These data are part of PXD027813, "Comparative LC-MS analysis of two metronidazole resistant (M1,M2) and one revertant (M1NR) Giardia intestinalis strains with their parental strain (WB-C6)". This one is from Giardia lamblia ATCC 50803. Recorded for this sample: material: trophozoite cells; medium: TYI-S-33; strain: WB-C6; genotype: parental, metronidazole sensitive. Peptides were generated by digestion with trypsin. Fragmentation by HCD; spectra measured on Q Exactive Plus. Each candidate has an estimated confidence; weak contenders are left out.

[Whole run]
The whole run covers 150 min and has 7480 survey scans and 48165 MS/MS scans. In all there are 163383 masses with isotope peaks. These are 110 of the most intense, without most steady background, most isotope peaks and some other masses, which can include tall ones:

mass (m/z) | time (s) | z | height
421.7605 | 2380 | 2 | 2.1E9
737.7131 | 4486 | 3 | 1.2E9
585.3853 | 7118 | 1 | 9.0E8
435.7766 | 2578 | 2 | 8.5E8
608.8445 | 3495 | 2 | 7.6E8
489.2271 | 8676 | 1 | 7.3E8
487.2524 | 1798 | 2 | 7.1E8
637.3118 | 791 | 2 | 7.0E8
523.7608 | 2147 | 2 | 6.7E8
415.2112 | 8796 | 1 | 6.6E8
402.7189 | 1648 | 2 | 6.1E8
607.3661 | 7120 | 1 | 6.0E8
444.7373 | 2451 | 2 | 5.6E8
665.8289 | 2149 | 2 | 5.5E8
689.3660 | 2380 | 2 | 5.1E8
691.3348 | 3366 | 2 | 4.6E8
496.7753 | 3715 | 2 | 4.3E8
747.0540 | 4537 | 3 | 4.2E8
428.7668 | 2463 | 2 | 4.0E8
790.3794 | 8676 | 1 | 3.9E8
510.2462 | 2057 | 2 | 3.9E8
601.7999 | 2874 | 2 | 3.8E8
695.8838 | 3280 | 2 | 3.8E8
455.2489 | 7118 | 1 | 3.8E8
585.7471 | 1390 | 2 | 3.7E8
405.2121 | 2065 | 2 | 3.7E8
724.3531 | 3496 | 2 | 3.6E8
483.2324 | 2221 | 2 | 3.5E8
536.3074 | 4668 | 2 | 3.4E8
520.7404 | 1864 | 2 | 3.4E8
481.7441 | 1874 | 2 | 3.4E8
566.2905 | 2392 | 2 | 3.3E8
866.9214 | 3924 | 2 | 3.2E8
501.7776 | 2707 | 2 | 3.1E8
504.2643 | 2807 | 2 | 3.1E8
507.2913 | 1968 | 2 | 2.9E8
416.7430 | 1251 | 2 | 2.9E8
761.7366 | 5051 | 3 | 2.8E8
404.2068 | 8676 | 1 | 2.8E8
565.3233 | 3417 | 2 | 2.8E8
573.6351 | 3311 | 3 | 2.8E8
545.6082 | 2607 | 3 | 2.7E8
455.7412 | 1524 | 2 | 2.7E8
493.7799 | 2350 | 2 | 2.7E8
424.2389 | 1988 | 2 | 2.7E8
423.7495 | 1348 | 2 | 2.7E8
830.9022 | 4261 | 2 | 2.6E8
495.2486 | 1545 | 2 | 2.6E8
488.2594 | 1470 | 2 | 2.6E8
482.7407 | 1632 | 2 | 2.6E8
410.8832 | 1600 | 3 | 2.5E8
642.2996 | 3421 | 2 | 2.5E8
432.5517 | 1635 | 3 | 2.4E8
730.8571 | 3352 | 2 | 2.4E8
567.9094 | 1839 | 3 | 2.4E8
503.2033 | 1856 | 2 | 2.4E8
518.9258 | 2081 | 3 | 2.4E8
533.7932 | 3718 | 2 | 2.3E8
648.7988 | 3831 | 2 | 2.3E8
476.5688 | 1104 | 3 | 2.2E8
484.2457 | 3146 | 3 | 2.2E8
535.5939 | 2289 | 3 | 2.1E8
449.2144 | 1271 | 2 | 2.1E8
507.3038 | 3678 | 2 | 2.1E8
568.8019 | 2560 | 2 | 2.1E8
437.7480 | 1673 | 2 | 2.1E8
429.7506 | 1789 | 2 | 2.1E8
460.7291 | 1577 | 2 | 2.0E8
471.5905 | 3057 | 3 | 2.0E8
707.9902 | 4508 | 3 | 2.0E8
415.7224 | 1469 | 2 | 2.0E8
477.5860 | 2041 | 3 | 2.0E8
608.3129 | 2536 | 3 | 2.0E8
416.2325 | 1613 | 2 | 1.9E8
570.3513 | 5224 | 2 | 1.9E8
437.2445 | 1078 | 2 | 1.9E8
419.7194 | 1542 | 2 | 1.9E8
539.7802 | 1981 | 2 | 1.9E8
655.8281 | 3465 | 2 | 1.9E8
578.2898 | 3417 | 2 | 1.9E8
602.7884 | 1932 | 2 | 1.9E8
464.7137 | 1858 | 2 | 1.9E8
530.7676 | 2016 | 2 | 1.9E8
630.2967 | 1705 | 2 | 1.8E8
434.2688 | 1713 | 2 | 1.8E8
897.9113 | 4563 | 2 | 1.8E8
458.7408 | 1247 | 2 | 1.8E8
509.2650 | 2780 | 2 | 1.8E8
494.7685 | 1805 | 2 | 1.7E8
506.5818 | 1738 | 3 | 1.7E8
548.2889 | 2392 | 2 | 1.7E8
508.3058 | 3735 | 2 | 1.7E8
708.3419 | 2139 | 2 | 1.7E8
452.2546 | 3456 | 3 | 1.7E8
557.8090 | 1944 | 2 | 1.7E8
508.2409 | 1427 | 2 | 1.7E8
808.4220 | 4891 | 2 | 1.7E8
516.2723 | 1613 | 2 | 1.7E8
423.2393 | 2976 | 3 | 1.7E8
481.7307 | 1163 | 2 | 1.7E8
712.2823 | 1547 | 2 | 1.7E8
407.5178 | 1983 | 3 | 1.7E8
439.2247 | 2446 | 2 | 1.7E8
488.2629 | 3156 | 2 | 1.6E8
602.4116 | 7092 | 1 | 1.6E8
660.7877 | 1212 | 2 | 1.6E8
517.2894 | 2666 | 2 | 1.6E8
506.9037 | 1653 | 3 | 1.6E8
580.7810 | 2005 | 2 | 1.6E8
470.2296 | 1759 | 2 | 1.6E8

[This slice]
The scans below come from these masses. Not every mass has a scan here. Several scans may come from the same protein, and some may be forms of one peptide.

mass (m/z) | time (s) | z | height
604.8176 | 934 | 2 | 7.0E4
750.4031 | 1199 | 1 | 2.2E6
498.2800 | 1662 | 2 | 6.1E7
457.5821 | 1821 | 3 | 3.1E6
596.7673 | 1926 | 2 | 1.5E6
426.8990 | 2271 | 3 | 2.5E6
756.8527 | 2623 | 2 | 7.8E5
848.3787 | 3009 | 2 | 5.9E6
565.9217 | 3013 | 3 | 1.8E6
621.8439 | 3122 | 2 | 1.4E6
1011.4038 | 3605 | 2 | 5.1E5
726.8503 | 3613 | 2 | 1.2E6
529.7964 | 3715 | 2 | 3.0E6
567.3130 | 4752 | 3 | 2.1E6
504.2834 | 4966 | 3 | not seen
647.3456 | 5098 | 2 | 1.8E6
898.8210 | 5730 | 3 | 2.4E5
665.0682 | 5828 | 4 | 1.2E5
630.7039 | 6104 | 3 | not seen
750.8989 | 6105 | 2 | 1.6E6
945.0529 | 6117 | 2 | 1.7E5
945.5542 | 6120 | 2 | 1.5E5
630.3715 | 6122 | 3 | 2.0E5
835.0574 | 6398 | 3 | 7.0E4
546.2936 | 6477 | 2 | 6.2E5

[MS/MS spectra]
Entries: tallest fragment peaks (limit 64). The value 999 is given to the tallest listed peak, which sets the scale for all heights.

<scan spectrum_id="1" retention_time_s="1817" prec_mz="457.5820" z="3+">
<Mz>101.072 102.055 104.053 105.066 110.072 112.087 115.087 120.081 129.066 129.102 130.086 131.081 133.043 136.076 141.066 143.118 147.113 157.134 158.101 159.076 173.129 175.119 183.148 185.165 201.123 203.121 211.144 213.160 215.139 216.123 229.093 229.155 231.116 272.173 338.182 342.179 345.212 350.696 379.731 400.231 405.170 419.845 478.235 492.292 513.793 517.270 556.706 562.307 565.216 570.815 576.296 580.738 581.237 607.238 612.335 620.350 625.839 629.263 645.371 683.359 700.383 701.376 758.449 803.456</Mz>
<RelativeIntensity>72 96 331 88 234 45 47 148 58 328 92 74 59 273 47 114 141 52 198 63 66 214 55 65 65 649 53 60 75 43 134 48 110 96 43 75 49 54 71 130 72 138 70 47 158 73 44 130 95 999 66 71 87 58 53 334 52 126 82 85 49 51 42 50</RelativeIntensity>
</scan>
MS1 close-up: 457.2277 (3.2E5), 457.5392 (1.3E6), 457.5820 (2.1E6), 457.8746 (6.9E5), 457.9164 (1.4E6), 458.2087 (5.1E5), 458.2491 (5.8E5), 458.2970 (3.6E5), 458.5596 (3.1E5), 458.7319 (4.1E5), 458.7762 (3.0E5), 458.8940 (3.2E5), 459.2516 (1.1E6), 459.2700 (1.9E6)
Peak assignments: 175.119 is y1 +R | 272.173 is y2 +P | 700.383 is y6 | 350.696 is y6(2+) | 400.231 is y7(2+) +V | 513.793 is y9(2+) +NL | 570.815 is y10(2+) +N | 620.350 is y11(2+) +V | 231.116 is b2 +MV | 683.359 is y6-NH3 | 342.179 is y6-NH3(2+) | 562.307 is y10-NH3(2+) | 203.121 is a2 | 131.081 is internal-AS-CO | 141.066 is internal-AS-H2O | 159.076 is internal-AS | 185.165 is internal-LV-CO | 213.160 is internal-LV | 229.093 is internal-NN | 104.053 is immonium M | 112.087 is immonium R-NH3
Top candidate: MVNNLVASNRPR
Confidence in the match: 99%

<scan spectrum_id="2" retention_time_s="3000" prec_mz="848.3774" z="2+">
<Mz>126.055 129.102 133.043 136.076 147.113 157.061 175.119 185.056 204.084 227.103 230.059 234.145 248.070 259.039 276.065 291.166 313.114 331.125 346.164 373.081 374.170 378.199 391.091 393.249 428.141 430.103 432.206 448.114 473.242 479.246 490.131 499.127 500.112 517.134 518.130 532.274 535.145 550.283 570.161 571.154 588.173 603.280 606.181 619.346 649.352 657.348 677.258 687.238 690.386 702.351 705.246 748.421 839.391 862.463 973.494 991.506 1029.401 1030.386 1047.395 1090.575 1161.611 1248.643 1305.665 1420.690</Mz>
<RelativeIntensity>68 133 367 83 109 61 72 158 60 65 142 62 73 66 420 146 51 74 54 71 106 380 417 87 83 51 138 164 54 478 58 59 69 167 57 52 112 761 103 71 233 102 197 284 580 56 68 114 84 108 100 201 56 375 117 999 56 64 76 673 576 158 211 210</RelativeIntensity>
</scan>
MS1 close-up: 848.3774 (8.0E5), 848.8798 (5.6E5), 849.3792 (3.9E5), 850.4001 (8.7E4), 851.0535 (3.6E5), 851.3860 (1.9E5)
Peak assignments: 147.113 is y1 +K | 234.145 is y2 +S | 291.166 is y3 +G | 378.199 is y4 +S | 479.246 is y5 +T | 550.283 is y6 +A | 649.352 is y7 +V | 748.421 is y8 +V | 862.463 is y9 +N | 991.506 is y10 +E | 1090.575 is y11 +V | 1161.611 is y12 +A | 1248.643 is y13 +S | 1305.665 is y14 +G | 1420.690 is y15 +D | 276.065 is b2 +C(+57.02)D | 391.091 is b3 +D | 448.114 is b4 +G | 535.145 is b5 +S | 606.181 is b6 +A | 705.246 is b7 +V | 1047.395 is b10 +ENV | 129.102 is y1-H2O | 532.274 is y6-H2O | 973.494 is y10-H2O | 373.081 is b3-H2O | 430.103 is b4-H2O | 517.134 is b5-H2O | 588.173 is b6-H2O | 687.238 is b7-H2O | 1029.401 is b10-H2O | 1030.386 is b10-NH3 | 133.043 is a1 | 248.070 is a2 | 677.258 is a7 | 331.125 is internal-DGSA
Top candidate: C(+57.02)DDGSAVENVVATSGSK
Confidence in the match: 99%

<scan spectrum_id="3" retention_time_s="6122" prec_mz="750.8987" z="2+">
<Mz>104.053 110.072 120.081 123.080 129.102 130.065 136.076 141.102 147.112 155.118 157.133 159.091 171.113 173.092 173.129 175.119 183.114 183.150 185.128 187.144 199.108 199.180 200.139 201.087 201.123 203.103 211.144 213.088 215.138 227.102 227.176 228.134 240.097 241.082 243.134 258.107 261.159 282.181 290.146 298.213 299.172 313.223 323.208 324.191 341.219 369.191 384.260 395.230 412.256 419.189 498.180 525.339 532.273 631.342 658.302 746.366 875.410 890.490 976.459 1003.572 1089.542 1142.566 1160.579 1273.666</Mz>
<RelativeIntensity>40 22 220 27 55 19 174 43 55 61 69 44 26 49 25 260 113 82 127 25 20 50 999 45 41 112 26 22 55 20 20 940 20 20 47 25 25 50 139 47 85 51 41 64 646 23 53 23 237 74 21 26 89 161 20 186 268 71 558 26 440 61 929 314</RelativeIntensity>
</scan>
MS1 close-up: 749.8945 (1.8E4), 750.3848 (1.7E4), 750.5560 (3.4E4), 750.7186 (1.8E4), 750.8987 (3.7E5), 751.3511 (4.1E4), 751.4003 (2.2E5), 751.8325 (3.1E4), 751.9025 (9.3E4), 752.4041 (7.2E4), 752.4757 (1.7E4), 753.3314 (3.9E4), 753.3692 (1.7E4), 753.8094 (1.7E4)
Peak assignments: 175.119 is y1 +R | 290.146 is y2 +D | 419.189 is y3 +E | 532.273 is y4 +I | 631.342 is y5 +V | 746.366 is y6 +D | 875.410 is y7 +E | 976.459 is y8 +T | 1089.542 is y9 +L | 1160.579 is y10 +A | 1273.666 is y11 +I | 228.134 is b2 +NL | 341.219 is b3 +I | 412.256 is b4 +A | 525.339 is b5 +L | 1142.566 is y10-H2O | 323.208 is b3-H2O | 324.191 is b3-NH3 | 395.230 is b4-NH3 | 200.139 is a2 | 313.223 is a3 | 384.260 is a4 | 157.133 is internal-IA-CO | 185.128 is internal-IA | 187.144 is internal-LT-CO | 199.180 is internal-LI-CO | 215.138 is internal-LT | 227.176 is internal-LI | 243.134 is internal-IE | 298.213 is internal-LIA
Top candidate: NLIALTEDVIEDR
Confidence in the match: 99%

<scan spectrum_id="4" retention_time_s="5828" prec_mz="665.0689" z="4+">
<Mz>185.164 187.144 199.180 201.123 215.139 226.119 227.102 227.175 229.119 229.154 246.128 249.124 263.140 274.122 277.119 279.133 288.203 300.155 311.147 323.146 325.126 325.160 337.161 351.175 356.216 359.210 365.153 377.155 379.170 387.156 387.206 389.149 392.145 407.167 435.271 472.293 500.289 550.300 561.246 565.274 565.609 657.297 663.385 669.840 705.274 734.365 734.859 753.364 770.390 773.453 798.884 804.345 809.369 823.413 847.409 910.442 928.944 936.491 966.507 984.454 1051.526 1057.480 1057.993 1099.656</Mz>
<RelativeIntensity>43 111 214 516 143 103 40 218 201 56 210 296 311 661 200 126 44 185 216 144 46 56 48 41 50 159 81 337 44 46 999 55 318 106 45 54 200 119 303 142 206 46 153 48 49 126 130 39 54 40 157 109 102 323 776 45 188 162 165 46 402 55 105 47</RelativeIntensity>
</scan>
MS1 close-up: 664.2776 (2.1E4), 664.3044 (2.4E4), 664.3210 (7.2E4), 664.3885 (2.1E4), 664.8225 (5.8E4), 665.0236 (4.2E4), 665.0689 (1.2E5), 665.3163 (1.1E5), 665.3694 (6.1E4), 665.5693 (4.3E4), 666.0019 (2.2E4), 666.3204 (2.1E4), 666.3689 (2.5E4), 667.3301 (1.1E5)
Peak assignments: 669.840 is y10(2+) | 734.365 is y11(2+) +E | 798.884 is y12(2+) +E | 847.409 is y13(2+) +P | 565.274 is y13(3+) | 928.944 is y14(2+) +Y | 1057.480 is y16(2+) +EQ | 229.119 is b2 +DI | 300.155 is b3 +A | 984.454 is y15-NH3(2+) | 201.123 is a2 | 389.149 is internal-MEQ | 565.609 is y13(3+) iso1
Top candidate: DIALMEQYPEELEQEIEEHRR
Confidence in the match: 90%
Further peaks fit a co-eluting peptide: FEDLC(+57.02)IDLFR/2 at m/z 664.32, with 277.119 is b2 | 392.145 is b3 | 435.271 is y3 | 550.300 is y4 | 663.385 is y5 | 823.413 is y6 | 936.491 is y7 | 1051.526 is y8

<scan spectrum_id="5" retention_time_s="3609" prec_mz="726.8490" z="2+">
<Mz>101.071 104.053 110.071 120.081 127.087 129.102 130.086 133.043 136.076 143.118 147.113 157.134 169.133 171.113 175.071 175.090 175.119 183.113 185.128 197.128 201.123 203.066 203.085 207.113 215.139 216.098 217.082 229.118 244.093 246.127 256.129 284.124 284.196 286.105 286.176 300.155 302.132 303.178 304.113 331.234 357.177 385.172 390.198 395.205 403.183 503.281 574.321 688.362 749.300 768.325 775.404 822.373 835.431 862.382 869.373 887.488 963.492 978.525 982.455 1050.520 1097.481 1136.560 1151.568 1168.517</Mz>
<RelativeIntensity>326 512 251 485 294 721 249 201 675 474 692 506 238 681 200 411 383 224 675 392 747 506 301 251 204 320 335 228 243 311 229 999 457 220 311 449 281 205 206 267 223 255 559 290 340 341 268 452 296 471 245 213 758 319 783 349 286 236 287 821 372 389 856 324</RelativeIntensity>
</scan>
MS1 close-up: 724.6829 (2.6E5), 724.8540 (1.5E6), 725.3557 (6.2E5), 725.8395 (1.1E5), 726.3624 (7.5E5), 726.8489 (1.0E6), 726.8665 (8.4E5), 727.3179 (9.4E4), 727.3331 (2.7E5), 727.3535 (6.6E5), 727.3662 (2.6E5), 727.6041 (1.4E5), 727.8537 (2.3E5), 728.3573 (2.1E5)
Peak assignments: 147.113 is y1 +K | 390.198 is y3 +NE | 503.281 is y4 +L | 574.321 is y5 +A | 688.362 is y6 +N | 835.431 is y7 +F | 963.492 is y8 +Q | 1050.520 is y9 +S | 1151.568 is y10 +T | 203.066 is b2 +DS | 302.132 is b3 +V | 403.183 is b4 +T | 129.102 is y1-H2O | 130.086 is y1-NH3 | 284.124 is b3-H2O | 385.172 is b4-H2O | 175.071 is a2 | 357.177 is internal-LNE | 101.071 is immonium Q | 120.081 is immonium F
Top candidate: DSVTSQFNALNEK
Confidence in the match: 99%

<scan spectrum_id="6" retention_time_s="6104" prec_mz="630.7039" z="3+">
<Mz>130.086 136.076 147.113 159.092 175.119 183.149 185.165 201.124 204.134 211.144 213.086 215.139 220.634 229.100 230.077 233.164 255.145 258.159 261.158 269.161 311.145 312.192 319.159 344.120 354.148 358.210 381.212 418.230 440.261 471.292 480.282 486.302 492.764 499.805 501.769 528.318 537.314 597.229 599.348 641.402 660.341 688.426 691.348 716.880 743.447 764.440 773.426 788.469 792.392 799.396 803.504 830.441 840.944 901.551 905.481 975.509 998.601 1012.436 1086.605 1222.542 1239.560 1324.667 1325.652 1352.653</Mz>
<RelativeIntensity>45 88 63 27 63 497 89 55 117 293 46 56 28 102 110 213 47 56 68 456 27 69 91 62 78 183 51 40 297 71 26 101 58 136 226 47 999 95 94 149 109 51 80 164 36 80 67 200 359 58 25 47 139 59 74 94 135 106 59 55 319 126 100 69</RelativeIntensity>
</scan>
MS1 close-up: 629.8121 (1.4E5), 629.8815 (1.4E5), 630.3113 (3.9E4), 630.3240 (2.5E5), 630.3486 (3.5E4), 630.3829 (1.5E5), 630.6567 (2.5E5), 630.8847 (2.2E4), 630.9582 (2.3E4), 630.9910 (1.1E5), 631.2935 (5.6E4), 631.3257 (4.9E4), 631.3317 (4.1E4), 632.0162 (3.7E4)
Peak assignments: -
Top candidate: not identified

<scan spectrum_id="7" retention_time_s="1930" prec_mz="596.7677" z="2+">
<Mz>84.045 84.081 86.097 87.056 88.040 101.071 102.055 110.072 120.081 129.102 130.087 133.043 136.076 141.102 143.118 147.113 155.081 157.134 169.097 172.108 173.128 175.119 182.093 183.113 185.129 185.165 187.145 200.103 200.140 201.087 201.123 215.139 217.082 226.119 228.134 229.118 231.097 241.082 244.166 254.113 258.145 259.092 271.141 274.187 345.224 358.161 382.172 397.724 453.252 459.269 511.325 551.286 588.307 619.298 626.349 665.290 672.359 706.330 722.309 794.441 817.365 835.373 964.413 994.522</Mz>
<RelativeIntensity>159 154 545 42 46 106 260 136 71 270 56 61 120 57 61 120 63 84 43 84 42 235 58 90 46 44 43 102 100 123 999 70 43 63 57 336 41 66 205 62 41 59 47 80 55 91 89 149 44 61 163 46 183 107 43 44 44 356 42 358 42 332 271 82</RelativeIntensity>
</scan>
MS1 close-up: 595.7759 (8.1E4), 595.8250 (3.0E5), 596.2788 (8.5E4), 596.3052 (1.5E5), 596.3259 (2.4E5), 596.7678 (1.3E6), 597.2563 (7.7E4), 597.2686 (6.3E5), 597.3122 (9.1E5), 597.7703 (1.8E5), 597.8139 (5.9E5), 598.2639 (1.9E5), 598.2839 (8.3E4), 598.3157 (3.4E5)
Peak assignments: 175.119 is y1 +R | 274.187 is y2 +V | 345.224 is y3 +A | 459.269 is y4 +N | 619.298 is y5 +C(+57.02) | 706.330 is y6 +S | 835.373 is y7 +E | 964.413 is y8 +E | 229.118 is b2 +DL | 358.161 is b3 +E | 817.365 is y7-H2O | 88.040 is a1 | 201.123 is a2 | 217.082 is internal-ES | 231.097 is internal-EE-CO | 241.082 is internal-EE-H2O | 259.092 is internal-EE | 84.045 is immonium E-H2O | 86.097 is immonium L/I | 87.056 is immonium N | 102.055 is immonium E | 133.043 is immonium C(cam)
Top candidate: DLEESC(+57.02)NAVR
Confidence in the match: 99%

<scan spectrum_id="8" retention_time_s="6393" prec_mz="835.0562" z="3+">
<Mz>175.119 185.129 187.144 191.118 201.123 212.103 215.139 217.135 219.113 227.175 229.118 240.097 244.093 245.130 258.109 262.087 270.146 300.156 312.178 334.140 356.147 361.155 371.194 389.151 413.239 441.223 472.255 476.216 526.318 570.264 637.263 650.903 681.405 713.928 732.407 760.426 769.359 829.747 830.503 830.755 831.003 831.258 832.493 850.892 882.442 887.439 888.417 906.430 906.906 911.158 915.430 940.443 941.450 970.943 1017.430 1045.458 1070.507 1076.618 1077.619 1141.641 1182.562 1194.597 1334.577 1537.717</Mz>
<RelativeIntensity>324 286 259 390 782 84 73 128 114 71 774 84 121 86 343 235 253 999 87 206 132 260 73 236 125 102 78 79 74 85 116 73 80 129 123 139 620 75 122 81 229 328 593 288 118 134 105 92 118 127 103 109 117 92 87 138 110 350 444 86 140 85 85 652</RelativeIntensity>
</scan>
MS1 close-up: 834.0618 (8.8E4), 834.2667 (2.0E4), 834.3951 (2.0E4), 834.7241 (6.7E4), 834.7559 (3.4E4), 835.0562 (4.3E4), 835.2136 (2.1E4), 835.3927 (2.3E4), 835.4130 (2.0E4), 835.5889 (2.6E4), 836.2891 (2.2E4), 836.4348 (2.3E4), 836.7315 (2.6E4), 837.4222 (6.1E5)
Peak assignments: 175.119 is y1 +R | 312.178 is y2 +H | 441.223 is y3 +E | 570.264 is y4 +E | 940.443 is y7 +QEI | 1537.717 is y12 | 769.359 is y12(2+) | 850.892 is y13(2+) +Y | 229.118 is b2 +DI | 300.156 is b3 +A | 413.239 is b4 +L | 201.123 is a2 | 356.147 is internal-PEE | 371.194 is internal-LEQ | 389.151 is internal-MEQ | 941.450 is y7 iso1
Top candidate: DIALMEQYPEELEQEIEEHR with an M+2 precursor
Confidence in the match: 98%

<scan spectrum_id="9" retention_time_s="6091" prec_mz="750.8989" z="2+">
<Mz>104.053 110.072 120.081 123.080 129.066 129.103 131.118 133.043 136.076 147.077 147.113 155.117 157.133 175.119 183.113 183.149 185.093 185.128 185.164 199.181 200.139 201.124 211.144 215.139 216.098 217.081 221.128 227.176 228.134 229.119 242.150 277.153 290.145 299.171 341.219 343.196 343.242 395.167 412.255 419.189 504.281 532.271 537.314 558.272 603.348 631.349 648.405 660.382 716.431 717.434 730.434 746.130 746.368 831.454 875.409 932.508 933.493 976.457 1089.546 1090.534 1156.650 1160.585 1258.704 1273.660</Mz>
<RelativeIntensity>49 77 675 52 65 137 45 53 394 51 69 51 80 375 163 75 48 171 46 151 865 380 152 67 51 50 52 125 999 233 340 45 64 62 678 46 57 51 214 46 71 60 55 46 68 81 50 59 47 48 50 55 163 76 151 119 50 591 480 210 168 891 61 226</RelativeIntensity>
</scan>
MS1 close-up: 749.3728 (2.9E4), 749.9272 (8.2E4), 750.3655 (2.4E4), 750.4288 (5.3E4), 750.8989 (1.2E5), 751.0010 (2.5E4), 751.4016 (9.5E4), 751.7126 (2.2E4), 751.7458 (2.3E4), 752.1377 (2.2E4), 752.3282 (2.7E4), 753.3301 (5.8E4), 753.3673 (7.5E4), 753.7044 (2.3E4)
The same precursor as scan 3. Shared peaks include that scan's y3, y4, y6, y7, y8, y9, y10 and y11.
Peak assignments: 175.119 is y1 +R | 290.145 is y2 +D | 419.189 is y3 +E | 532.271 is y4 +I | 746.368 is y6 +DV | 875.409 is y7 +E | 976.457 is y8 +T | 1089.546 is y9 +L | 1160.585 is y10 +A | 1273.660 is y11 +I | 228.134 is b2 +NL | 341.219 is b3 +I | 412.255 is b4 +A | 200.139 is a2 | 157.133 is internal-IA-CO | 185.128 is internal-IA | 199.181 is internal-LI-CO | 215.139 is internal-LT | 227.176 is internal-LI
Top candidate: NLIALTEDVIEDR
Confidence in the match: 99%

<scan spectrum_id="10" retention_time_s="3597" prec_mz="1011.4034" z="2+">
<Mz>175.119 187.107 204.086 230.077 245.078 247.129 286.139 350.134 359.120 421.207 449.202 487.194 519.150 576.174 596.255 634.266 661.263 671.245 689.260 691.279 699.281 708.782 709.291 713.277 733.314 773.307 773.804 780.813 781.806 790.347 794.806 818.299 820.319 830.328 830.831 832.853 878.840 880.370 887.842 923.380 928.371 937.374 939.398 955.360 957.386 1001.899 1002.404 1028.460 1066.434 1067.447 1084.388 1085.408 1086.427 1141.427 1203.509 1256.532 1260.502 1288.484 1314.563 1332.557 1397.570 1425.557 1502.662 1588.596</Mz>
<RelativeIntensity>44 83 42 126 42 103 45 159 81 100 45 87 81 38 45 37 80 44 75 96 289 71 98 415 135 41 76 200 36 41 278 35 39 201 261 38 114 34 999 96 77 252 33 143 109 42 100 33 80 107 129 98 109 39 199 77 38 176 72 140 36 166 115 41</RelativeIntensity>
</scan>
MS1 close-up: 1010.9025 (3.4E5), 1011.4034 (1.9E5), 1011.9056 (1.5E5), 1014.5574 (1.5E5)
Peak assignments: 247.129 is y2 +VE | 596.255 is y5 +YAD | 733.314 is y6 +H | 880.370 is y7 +F | 1066.434 is y9 +EG | 1203.509 is y10 +H | 1332.557 is y11 +E | 1502.662 is y13 +GI | 230.077 is b3 +GGD | 359.120 is b4 +E | 519.150 is b5 +C(+57.02) | 576.174 is b6 +G | 689.260 is b7 +I | 818.299 is b8 +E | 955.360 is b9 +H | 1084.388 is b10 +E | 1141.427 is b11 +G | 1288.484 is b12 +F | 1425.557 is b13 +H | 713.277 is b13(2+) | 1588.596 is b14 +Y | 794.806 is b14(2+) | 830.328 is b15(2+) +A | 887.842 is b16(2+) +D | 937.374 is b17(2+) +V | 1314.563 is y11-H2O | 671.245 is b7-H2O | 878.840 is b16-H2O(2+) | 928.371 is b17-H2O(2+) | 661.263 is a7 | 1260.502 is a12 | 1001.899 is precursor-H2O(2+) | 1002.404 is precursor-NH3(2+) | 245.078 is internal-DE | 286.139 is internal-ADV | 350.134 is internal-YAD | 449.202 is internal-YADV | 487.194 is internal-HYAD | 830.831 is b15(2+) iso1 | 1067.447 is y9 iso1
Top candidate: GGDEC(+57.02)GIEHEGFHYADVE with an M+1 precursor
Confidence in the match: 99%

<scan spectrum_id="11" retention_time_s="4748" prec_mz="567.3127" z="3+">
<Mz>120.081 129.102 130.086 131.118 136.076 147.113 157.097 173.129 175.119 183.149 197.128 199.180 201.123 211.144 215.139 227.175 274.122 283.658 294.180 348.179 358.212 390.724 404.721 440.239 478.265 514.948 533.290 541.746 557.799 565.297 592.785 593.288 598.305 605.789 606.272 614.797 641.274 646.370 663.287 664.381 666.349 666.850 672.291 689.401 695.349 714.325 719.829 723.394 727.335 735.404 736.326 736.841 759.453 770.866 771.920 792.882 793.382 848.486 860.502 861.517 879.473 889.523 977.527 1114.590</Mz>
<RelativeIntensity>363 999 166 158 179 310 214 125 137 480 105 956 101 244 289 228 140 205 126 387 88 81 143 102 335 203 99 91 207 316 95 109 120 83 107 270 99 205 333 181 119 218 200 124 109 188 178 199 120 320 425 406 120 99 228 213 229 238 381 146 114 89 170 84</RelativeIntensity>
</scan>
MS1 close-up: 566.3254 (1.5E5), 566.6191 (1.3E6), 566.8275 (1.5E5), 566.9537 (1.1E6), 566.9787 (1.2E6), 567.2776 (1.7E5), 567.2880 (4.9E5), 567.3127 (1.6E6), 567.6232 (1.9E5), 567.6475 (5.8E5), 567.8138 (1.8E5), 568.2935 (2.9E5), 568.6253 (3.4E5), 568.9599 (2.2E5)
Peak assignments: 147.113 is y1 +K | 294.180 is y2 +F | 478.265 is y4 +PS | 565.297 is y5 +S | 735.404 is y7 +AV | 848.486 is y8 +L | 977.527 is y9 +E | 1114.590 is y10 +H | 557.799 is y10(2+) | 666.850 is y12(2+) +FA | 723.394 is y13(2+) +L | 771.920 is y14(2+) +P | 514.948 is y14(3+) | 157.097 is b2 +GV | 130.086 is y1-NH3 | 129.102 is a2 | 358.212 is internal-PLF | 695.349 is internal-PLFAHE | 120.081 is immonium F
Top candidate: GVPLFAHELAVSPSFK with an M+1 precursor
Confidence in the match: 99%

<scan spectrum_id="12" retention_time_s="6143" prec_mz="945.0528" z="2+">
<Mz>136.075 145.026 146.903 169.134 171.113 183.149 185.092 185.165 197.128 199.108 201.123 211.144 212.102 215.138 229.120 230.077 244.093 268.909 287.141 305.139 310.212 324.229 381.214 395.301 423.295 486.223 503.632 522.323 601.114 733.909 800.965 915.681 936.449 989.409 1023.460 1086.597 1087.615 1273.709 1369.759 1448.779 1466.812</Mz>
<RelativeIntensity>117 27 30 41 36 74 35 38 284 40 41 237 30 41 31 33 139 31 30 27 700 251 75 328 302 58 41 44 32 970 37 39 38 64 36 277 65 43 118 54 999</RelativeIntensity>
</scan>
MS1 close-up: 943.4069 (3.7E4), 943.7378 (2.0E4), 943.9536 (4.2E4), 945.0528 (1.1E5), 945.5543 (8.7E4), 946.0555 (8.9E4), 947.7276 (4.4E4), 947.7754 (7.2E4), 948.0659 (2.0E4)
Peak assignments: 1086.597 is y10 | 1369.759 is y13 +PSV | 1466.812 is y14 +P | 733.909 is y14(2+) | 197.128 is b2 +VP | 310.212 is b3 +L | 423.295 is b4 +I | 169.134 is a2 | 395.301 is a4 | 183.149 is internal-PL-CO | 185.092 is internal-PS | 211.144 is internal-PL | 215.138 is internal-TL | 324.229 is internal-PLI | 381.214 is internal-PPSV
Top candidate: VPLIPPSVPDSVLVDTLK
Confidence in the match: 90%

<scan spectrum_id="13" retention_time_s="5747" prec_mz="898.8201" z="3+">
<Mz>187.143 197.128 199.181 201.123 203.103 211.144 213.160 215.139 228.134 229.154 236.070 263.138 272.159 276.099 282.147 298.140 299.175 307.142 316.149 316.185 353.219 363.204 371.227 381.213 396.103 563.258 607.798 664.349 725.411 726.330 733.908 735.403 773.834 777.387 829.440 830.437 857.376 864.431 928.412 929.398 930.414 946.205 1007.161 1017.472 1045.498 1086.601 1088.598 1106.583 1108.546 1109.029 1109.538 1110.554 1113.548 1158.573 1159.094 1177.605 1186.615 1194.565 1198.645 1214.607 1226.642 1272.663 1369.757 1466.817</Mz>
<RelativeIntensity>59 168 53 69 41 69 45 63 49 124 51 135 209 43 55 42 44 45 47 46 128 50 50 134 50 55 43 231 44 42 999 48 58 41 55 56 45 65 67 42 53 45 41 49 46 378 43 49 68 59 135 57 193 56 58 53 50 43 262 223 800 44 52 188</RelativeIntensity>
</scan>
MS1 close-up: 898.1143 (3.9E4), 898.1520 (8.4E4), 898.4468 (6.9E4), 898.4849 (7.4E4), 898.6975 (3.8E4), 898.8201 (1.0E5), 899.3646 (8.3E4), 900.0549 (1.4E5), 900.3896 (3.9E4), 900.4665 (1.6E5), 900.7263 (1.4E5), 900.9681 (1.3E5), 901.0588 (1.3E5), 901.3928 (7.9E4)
Peak assignments: 1086.601 is y10 | 1369.757 is y13 +PSV | 1466.817 is y14 +P | 733.908 is y14(2+) | 203.103 is b2 +TT | 1113.548 is b10 | 1226.642 is b11 +I | 1198.645 is a11 | 282.147 is internal-PPS | 298.140 is internal-VDT-H2O | 316.149 is internal-VDT | 381.213 is internal-PPSV
Top candidate: TTDTNDRVPLIPPSVPDSVLVDTLK with an M+2 precursor
Confidence in the match: 60%

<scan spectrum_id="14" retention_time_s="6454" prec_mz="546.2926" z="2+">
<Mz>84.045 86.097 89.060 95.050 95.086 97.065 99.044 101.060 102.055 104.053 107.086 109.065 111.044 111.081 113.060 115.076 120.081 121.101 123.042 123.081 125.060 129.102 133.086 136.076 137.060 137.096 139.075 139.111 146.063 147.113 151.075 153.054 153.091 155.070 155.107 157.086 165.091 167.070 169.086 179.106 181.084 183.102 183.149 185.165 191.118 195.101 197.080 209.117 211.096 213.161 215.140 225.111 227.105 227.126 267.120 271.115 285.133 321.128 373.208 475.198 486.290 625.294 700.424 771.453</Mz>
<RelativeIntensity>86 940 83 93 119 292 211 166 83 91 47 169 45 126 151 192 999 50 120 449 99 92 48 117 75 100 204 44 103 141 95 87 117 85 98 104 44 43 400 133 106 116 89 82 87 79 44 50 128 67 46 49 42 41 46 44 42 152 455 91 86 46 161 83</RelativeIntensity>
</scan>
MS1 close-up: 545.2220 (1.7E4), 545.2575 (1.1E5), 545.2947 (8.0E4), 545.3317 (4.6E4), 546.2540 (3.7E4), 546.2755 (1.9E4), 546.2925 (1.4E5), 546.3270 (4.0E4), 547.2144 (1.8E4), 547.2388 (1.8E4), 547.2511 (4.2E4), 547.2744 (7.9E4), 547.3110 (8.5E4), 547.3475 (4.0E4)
Peak assignments: 147.113 is y1 +K | 373.208 is y3 +PE | 486.290 is y4 +L | 700.424 is y6 +TL | 771.453 is y7 +A | 321.128 is b2 +(+42.01)-MF | 129.102 is y1-H2O | 475.198 is b4-H2O | 146.063 is a1 | 84.045 is immonium E-H2O | 86.097 is immonium L/I | 102.055 is immonium E | 104.053 is immonium M | 120.081 is immonium F
Top candidate: (+42.01)-MFATLLPEK
Confidence in the match: 99%

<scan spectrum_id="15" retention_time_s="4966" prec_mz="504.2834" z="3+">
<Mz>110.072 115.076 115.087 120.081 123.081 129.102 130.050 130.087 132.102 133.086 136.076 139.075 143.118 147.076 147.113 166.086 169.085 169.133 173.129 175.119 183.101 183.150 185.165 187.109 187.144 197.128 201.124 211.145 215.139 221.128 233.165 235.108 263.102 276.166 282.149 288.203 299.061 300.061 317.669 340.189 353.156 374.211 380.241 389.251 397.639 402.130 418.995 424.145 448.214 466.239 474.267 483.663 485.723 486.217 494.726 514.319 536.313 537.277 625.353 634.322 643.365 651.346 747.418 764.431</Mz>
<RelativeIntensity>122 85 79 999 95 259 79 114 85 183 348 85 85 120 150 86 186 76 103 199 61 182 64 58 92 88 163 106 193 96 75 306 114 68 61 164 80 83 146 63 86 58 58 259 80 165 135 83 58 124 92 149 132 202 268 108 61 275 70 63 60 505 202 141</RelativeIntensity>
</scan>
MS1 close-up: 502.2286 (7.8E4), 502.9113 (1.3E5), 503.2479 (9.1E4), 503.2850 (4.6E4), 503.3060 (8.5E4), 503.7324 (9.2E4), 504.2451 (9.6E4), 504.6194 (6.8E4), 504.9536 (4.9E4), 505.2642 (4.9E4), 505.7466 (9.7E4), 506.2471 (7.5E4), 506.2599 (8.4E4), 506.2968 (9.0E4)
Peak assignments: 175.119 is y1 +R | 276.166 is y2 +T | 389.251 is y3 +L | 651.346 is y5 +FD | 764.431 is y6 +L | 353.156 is b3 +SQH | 466.239 is b4 +L | 537.277 is b5 +A | 317.669 is b6(2+) +P | 747.418 is b7 +L | 374.211 is b7(2+) | 110.072 is immonium H | 120.081 is immonium F
Top candidate: SQHLAPLLFDLTR
Confidence in the match: 99%

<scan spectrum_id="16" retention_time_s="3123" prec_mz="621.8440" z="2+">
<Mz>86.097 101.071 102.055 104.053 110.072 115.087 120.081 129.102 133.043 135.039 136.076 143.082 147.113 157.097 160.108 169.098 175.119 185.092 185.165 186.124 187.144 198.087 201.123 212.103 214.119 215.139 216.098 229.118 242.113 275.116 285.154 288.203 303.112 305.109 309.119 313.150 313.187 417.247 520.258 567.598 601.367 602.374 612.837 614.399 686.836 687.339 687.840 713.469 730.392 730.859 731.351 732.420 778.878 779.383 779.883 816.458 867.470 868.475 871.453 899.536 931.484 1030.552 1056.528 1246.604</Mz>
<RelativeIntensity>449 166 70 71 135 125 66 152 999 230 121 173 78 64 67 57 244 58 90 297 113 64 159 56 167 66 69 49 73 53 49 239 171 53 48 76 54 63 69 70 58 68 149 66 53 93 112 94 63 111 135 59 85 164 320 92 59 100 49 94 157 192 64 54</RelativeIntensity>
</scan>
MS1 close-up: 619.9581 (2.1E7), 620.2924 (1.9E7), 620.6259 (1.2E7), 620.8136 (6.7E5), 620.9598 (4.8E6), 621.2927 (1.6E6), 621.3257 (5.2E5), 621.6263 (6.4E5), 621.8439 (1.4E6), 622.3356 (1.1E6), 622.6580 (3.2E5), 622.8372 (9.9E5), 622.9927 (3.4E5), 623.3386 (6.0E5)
Peak assignments: 175.119 is y1 +R | 288.203 is y2 +L | 614.399 is y5 +NVL | 713.469 is y6 +V | 899.536 is y8 +GE | 216.098 is b2 +QS | 198.087 is b2-H2O | 101.071 is a1 | 612.837 is precursor-H2O(2+) | 313.187 is internal-VNV | 86.097 is immonium L/I | 102.055 is immonium E
Top candidate: QSQGEVNVLLR
Confidence in the match: 99%

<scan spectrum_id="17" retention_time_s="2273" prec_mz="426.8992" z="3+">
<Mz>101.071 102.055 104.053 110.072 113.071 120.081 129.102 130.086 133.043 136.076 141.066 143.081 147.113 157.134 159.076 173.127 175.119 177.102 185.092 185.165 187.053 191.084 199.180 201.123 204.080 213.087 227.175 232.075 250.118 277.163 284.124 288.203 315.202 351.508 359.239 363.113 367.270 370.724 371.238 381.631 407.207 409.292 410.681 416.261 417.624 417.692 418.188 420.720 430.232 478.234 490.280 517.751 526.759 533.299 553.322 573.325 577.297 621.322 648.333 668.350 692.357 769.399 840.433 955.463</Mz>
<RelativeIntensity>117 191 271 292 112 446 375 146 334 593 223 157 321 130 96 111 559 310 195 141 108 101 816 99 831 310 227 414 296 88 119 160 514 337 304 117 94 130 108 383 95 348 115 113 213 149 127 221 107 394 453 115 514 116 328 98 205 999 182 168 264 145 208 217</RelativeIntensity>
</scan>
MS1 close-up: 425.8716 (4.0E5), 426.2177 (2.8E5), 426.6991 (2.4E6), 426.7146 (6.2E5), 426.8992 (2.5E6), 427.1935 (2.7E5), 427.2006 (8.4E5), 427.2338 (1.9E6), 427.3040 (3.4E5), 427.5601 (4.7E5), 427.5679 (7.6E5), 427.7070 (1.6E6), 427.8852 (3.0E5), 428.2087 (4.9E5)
Peak assignments: 175.119 is y1 +R | 288.203 is y2 +I | 416.261 is y3 +Q | 553.322 is y4 +H | 277.163 is y4(2+) | 668.350 is y5 +D | 769.399 is y6 +T | 840.433 is y7 +A | 420.720 is y7(2+) | 955.463 is y8 +D | 478.234 is y8(2+) | 526.759 is y9(2+) +P | 351.508 is y9(3+) | 227.175 is b2 +LL | 517.751 is y9-H2O(2+) | 199.180 is a2 | 284.124 is internal-PDA | 101.071 is immonium Q | 110.072 is immonium H
Top candidate: LLPDATDHQIR
Confidence in the match: 99%
Further peaks fit a co-eluting peptide: C(+57.02)AMMAIR/2 at m/z 426.70, with 232.075 is b2 | 359.239 is y3 | 363.113 is b3 | 490.280 is y4 | 621.322 is y5 | 692.357 is y6

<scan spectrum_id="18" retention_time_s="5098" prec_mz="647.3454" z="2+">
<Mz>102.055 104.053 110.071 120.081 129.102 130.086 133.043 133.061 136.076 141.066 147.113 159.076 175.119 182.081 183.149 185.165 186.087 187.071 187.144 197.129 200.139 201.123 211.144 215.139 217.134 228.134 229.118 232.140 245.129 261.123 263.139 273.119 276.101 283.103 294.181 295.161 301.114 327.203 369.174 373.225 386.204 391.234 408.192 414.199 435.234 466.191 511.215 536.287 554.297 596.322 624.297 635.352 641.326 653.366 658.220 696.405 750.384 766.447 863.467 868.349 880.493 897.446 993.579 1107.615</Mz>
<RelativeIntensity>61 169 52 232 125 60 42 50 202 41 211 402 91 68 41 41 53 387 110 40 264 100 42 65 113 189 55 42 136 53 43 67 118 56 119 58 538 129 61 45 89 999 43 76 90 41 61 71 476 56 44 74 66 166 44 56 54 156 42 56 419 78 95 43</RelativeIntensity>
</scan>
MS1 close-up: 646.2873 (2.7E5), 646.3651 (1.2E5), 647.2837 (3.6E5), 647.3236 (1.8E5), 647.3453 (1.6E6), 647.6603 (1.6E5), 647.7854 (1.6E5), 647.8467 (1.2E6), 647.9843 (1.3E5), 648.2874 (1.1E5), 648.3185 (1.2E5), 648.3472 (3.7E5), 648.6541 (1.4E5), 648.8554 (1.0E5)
Peak assignments: 147.113 is y1 +K | 294.181 is y2 +F | 391.234 is y3 +P | 554.297 is y4 +Y | 653.366 is y5 +V | 766.447 is y6 +L | 880.493 is y7 +N | 993.579 is y8 +I | 1107.615 is y9 +N | 187.071 is b2 +DA | 301.114 is b3 +N | 414.199 is b4 +I | 641.326 is b6 +NL | 129.102 is y1-H2O | 130.086 is y1-NH3 | 373.225 is y3-H2O | 536.287 is y4-H2O | 863.467 is y7-NH3 | 283.103 is b3-H2O | 511.215 is b5-NH3 | 624.297 is b6-NH3 | 159.076 is a2 | 273.119 is a3 | 386.204 is a4 | 186.087 is internal-AN | 200.139 is internal-NI-CO | 217.134 is internal-PF-CO | 228.134 is internal-NI | 245.129 is internal-PF | 261.123 is internal-YP | 263.139 is internal-VY | 327.203 is internal-NLV | 408.192 is internal-YPF | 120.081 is immonium F | 136.076 is immonium Y
Top candidate: DANINLVYPFK
Confidence in the match: 99%

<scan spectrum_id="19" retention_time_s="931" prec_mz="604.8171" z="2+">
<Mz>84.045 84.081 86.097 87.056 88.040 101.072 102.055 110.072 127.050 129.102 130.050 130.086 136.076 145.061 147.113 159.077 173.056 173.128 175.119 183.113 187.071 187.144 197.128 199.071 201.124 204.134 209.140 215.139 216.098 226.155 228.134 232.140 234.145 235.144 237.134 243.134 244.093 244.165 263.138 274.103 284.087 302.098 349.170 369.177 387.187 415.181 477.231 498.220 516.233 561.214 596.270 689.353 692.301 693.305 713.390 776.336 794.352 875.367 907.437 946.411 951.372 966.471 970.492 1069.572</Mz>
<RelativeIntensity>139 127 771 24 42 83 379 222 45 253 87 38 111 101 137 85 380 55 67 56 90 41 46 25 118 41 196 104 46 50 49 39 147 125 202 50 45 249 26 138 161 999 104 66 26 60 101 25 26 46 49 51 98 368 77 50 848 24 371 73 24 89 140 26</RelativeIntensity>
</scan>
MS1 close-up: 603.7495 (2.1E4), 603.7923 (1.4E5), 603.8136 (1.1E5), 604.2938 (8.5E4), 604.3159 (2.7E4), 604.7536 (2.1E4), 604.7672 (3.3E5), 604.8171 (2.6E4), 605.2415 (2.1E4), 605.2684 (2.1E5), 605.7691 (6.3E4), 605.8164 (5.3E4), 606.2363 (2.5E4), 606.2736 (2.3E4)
Peak assignments: 175.119 is y1 +R | 713.390 is y7 | 970.492 is y9 +QE | 237.134 is b2 +HV | 209.140 is a2 | 84.045 is immonium E-H2O | 101.072 is immonium Q | 102.055 is immonium E | 110.072 is immonium H
Top candidate: HVQEPVSGTPR with an M+2 precursor
Confidence in the match: 30%

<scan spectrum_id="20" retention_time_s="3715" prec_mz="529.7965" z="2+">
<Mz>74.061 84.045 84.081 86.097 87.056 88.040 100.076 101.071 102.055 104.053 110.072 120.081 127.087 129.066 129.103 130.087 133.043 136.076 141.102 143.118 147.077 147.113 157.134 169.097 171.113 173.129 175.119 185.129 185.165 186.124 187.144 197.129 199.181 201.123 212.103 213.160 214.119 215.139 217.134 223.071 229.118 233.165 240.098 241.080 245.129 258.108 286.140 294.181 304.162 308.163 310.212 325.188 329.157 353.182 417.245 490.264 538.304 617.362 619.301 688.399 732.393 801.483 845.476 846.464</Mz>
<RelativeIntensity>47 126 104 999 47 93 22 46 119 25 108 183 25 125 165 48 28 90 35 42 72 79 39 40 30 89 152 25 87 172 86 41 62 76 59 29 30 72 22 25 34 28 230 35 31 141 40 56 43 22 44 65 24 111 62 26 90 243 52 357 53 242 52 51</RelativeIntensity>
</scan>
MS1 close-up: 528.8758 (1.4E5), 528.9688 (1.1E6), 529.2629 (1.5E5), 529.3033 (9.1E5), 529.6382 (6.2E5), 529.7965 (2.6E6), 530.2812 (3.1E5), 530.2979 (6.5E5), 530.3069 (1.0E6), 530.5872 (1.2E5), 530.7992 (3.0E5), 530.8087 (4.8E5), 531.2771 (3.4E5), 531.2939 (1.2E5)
Peak assignments: 175.119 is y1 +R | 304.162 is y2 +E | 417.245 is y3 +L | 617.362 is y5 +SL | 688.399 is y6 +A | 801.483 is y7 +I | 258.108 is b2 +EQ | 240.098 is b2-H2O | 241.080 is b2-NH3 | 353.182 is b3-H2O | 102.055 is a1 | 157.134 is internal-IA-CO | 173.129 is internal-SL-CO | 185.129 is internal-IA | 201.123 is internal-SL | 84.045 is immonium E-H2O | 86.097 is immonium L/I | 101.071 is immonium Q
Top candidate: EQIASLLER
Confidence in the match: 99%

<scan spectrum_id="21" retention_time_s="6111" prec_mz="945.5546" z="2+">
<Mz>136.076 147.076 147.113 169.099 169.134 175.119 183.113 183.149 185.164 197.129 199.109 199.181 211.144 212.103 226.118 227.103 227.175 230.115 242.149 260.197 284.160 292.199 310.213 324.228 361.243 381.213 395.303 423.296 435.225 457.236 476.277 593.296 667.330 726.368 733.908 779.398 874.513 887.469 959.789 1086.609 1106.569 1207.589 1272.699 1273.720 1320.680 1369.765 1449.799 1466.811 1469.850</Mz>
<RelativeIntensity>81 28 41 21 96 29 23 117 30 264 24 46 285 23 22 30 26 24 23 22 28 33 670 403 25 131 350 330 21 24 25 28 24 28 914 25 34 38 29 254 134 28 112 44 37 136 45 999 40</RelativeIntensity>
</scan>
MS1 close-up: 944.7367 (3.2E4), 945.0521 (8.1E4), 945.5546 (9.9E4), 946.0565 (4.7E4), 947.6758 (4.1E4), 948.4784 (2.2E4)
Peak assignments: 147.113 is y1 +K | 260.197 is y2 +L | 361.243 is y3 +T | 476.277 is y4 +D | 874.513 is y8 | 1086.609 is y10 +PD | 1272.699 is y12 +SV | 1369.765 is y13 +P | 1466.811 is y14 +P | 733.908 is y14(2+) | 197.129 is b2 +VP | 310.213 is b3 +L | 423.296 is b4 +I | 1449.799 is y14-NH3 | 292.199 is b3-H2O | 169.134 is a2 | 395.303 is a4 | 183.149 is internal-PL-CO | 199.181 is internal-LI-CO | 211.144 is internal-PL | 227.175 is internal-LI | 284.160 is internal-PSV | 324.228 is internal-PLI | 381.213 is internal-PPSV | 593.296 is internal-PPSVPD
Top candidate: VPLIPPSVPDSVLVDTLK with an M+1 precursor
Confidence in the match: 99%

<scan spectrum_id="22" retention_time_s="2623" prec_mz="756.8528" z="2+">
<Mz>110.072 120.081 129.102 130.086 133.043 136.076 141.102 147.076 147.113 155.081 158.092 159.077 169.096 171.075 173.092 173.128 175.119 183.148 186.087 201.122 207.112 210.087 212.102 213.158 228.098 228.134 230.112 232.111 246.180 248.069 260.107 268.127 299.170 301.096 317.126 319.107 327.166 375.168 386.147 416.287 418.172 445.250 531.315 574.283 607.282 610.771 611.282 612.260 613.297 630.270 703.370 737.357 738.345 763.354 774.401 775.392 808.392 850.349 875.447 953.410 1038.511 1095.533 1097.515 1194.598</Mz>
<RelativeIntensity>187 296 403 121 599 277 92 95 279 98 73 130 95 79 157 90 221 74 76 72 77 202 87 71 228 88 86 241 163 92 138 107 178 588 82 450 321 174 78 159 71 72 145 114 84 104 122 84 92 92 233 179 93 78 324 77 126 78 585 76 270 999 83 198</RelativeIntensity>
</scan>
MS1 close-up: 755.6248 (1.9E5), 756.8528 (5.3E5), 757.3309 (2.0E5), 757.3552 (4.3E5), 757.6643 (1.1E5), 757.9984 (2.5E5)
Peak assignments: 147.113 is y1 +K | 246.180 is y2 +V | 416.287 is y4 +AV | 531.315 is y5 +D | 774.401 is y8 +AGD | 875.447 is y9 +T | 1038.511 is y10 +Y | 1095.533 is y11 +G | 1194.598 is y12 +V | 159.077 is b2 +AS | 319.107 is b3 +C(+57.02) | 418.172 is b4 +V | 129.102 is y1-H2O | 130.086 is y1-NH3 | 301.096 is b3-H2O | 155.081 is internal-TA-H2O | 173.092 is internal-TA | 212.102 is internal-TAG-H2O | 230.112 is internal-TAG | 232.111 is internal-C(+57.02)V-CO | 248.069 is internal-SC(+57.02) | 260.107 is internal-C(+57.02)V | 317.126 is internal-C(+57.02)VG | 133.043 is immonium C(cam) | 136.076 is immonium Y
Top candidate: ASC(+57.02)VGYTAGDDAVVK
Confidence in the match: 99%

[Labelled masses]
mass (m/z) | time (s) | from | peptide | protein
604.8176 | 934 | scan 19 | HVQEPVSGTPR with an M+2 precursor (only a guess) | Uncharacterized protein (A8BUF1), if the peptide is right
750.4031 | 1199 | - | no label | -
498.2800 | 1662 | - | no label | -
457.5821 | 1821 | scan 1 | MVNNLVASNRPR | Uncharacterized protein (A8BA81)
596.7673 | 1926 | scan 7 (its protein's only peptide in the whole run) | DLEESC(+57.02)NAVR | Pelo protein (A8BKU3) (rests on one peptide)
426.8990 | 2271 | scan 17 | LLPDATDHQIR | Uncharacterized protein (A8BUF1)
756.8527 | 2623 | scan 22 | ASC(+57.02)VGYTAGDDAVVK | Cathepsin B (A0A644F4Y3)
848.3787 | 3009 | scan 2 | C(+57.02)DDGSAVENVVATSGSK | Cathepsin B (A0A644F4Y3)
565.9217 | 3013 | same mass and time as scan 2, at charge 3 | C(+57.02)DDGSAVENVVATSGSK | Cathepsin B (A0A644F4Y3)
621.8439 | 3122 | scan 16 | QSQGEVNVLLR | Uncharacterized protein (A8BL06)
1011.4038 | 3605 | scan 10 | GGDEC(+57.02)GIEHEGFHYADVE with an M+1 precursor | Cathepsin B (A0A644F4Y3)
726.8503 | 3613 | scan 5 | DSVTSQFNALNEK | Uncharacterized protein (A8BL06)
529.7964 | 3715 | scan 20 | EQIASLLER | Uncharacterized protein (A8BL06)
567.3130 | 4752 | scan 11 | GVPLFAHELAVSPSFK with an M+1 precursor | Uncharacterized protein (A8BA81)
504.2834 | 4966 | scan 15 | SQHLAPLLFDLTR | Uncharacterized protein (A8BA81)
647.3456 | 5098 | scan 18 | DANINLVYPFK | Uncharacterized protein (A8BA81)
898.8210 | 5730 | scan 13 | TTDTNDRVPLIPPSVPDSVLVDTLK with an M+2 precursor (uncertain) | Uncharacterized protein (A8BUF1), if the peptide is right
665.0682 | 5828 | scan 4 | DIALMEQYPEELEQEIEEHRR | Uncharacterized protein (A8BUF1)
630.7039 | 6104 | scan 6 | no label | -
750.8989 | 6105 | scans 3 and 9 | NLIALTEDVIEDR | Uncharacterized protein (A8BL06)
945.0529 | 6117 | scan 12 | VPLIPPSVPDSVLVDTLK | Uncharacterized protein (A8BUF1)
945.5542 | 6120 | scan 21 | VPLIPPSVPDSVLVDTLK with an M+1 precursor | Uncharacterized protein (A8BUF1)
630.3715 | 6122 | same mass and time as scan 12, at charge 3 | VPLIPPSVPDSVLVDTLK | Uncharacterized protein (A8BUF1)
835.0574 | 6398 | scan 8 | DIALMEQYPEELEQEIEEHR with an M+2 precursor | Uncharacterized protein (A8BUF1)
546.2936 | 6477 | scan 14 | (+42.01)-MFATLLPEK | Uncharacterized protein (A8BA81)

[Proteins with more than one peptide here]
- Scans 1, 11, 14, 15 and 18: 5 peptides of Uncharacterized protein (GL50803_0040067, A8BA81). These scans cover residues 1-9, 18-29, 95-105, 156-171 and 266-278 of its 487 residues.
- Scans 2, 10 and 22: 3 peptides of Cathepsin B (GL50803_0016160, A0A644F4Y3). These scans cover residues 162-176, 182-198 and 279-296 of its 296 residues.
- Scans 3, 5, 9, 16 and 20: 4 peptides of Uncharacterized protein (GL50803_007520, A8BL06). These scans cover residues 70-78, 130-142, 322-332 and 382-394 of its 482 residues.
- Scans 4, 8, 12, 17 and 21: 4 peptides of Uncharacterized protein (GL50803_008727, A8BUF1). These scans cover residues 364-384, 447-464 and 504-514 of its 1123 residues. Scans 13 and 19 may belong here too.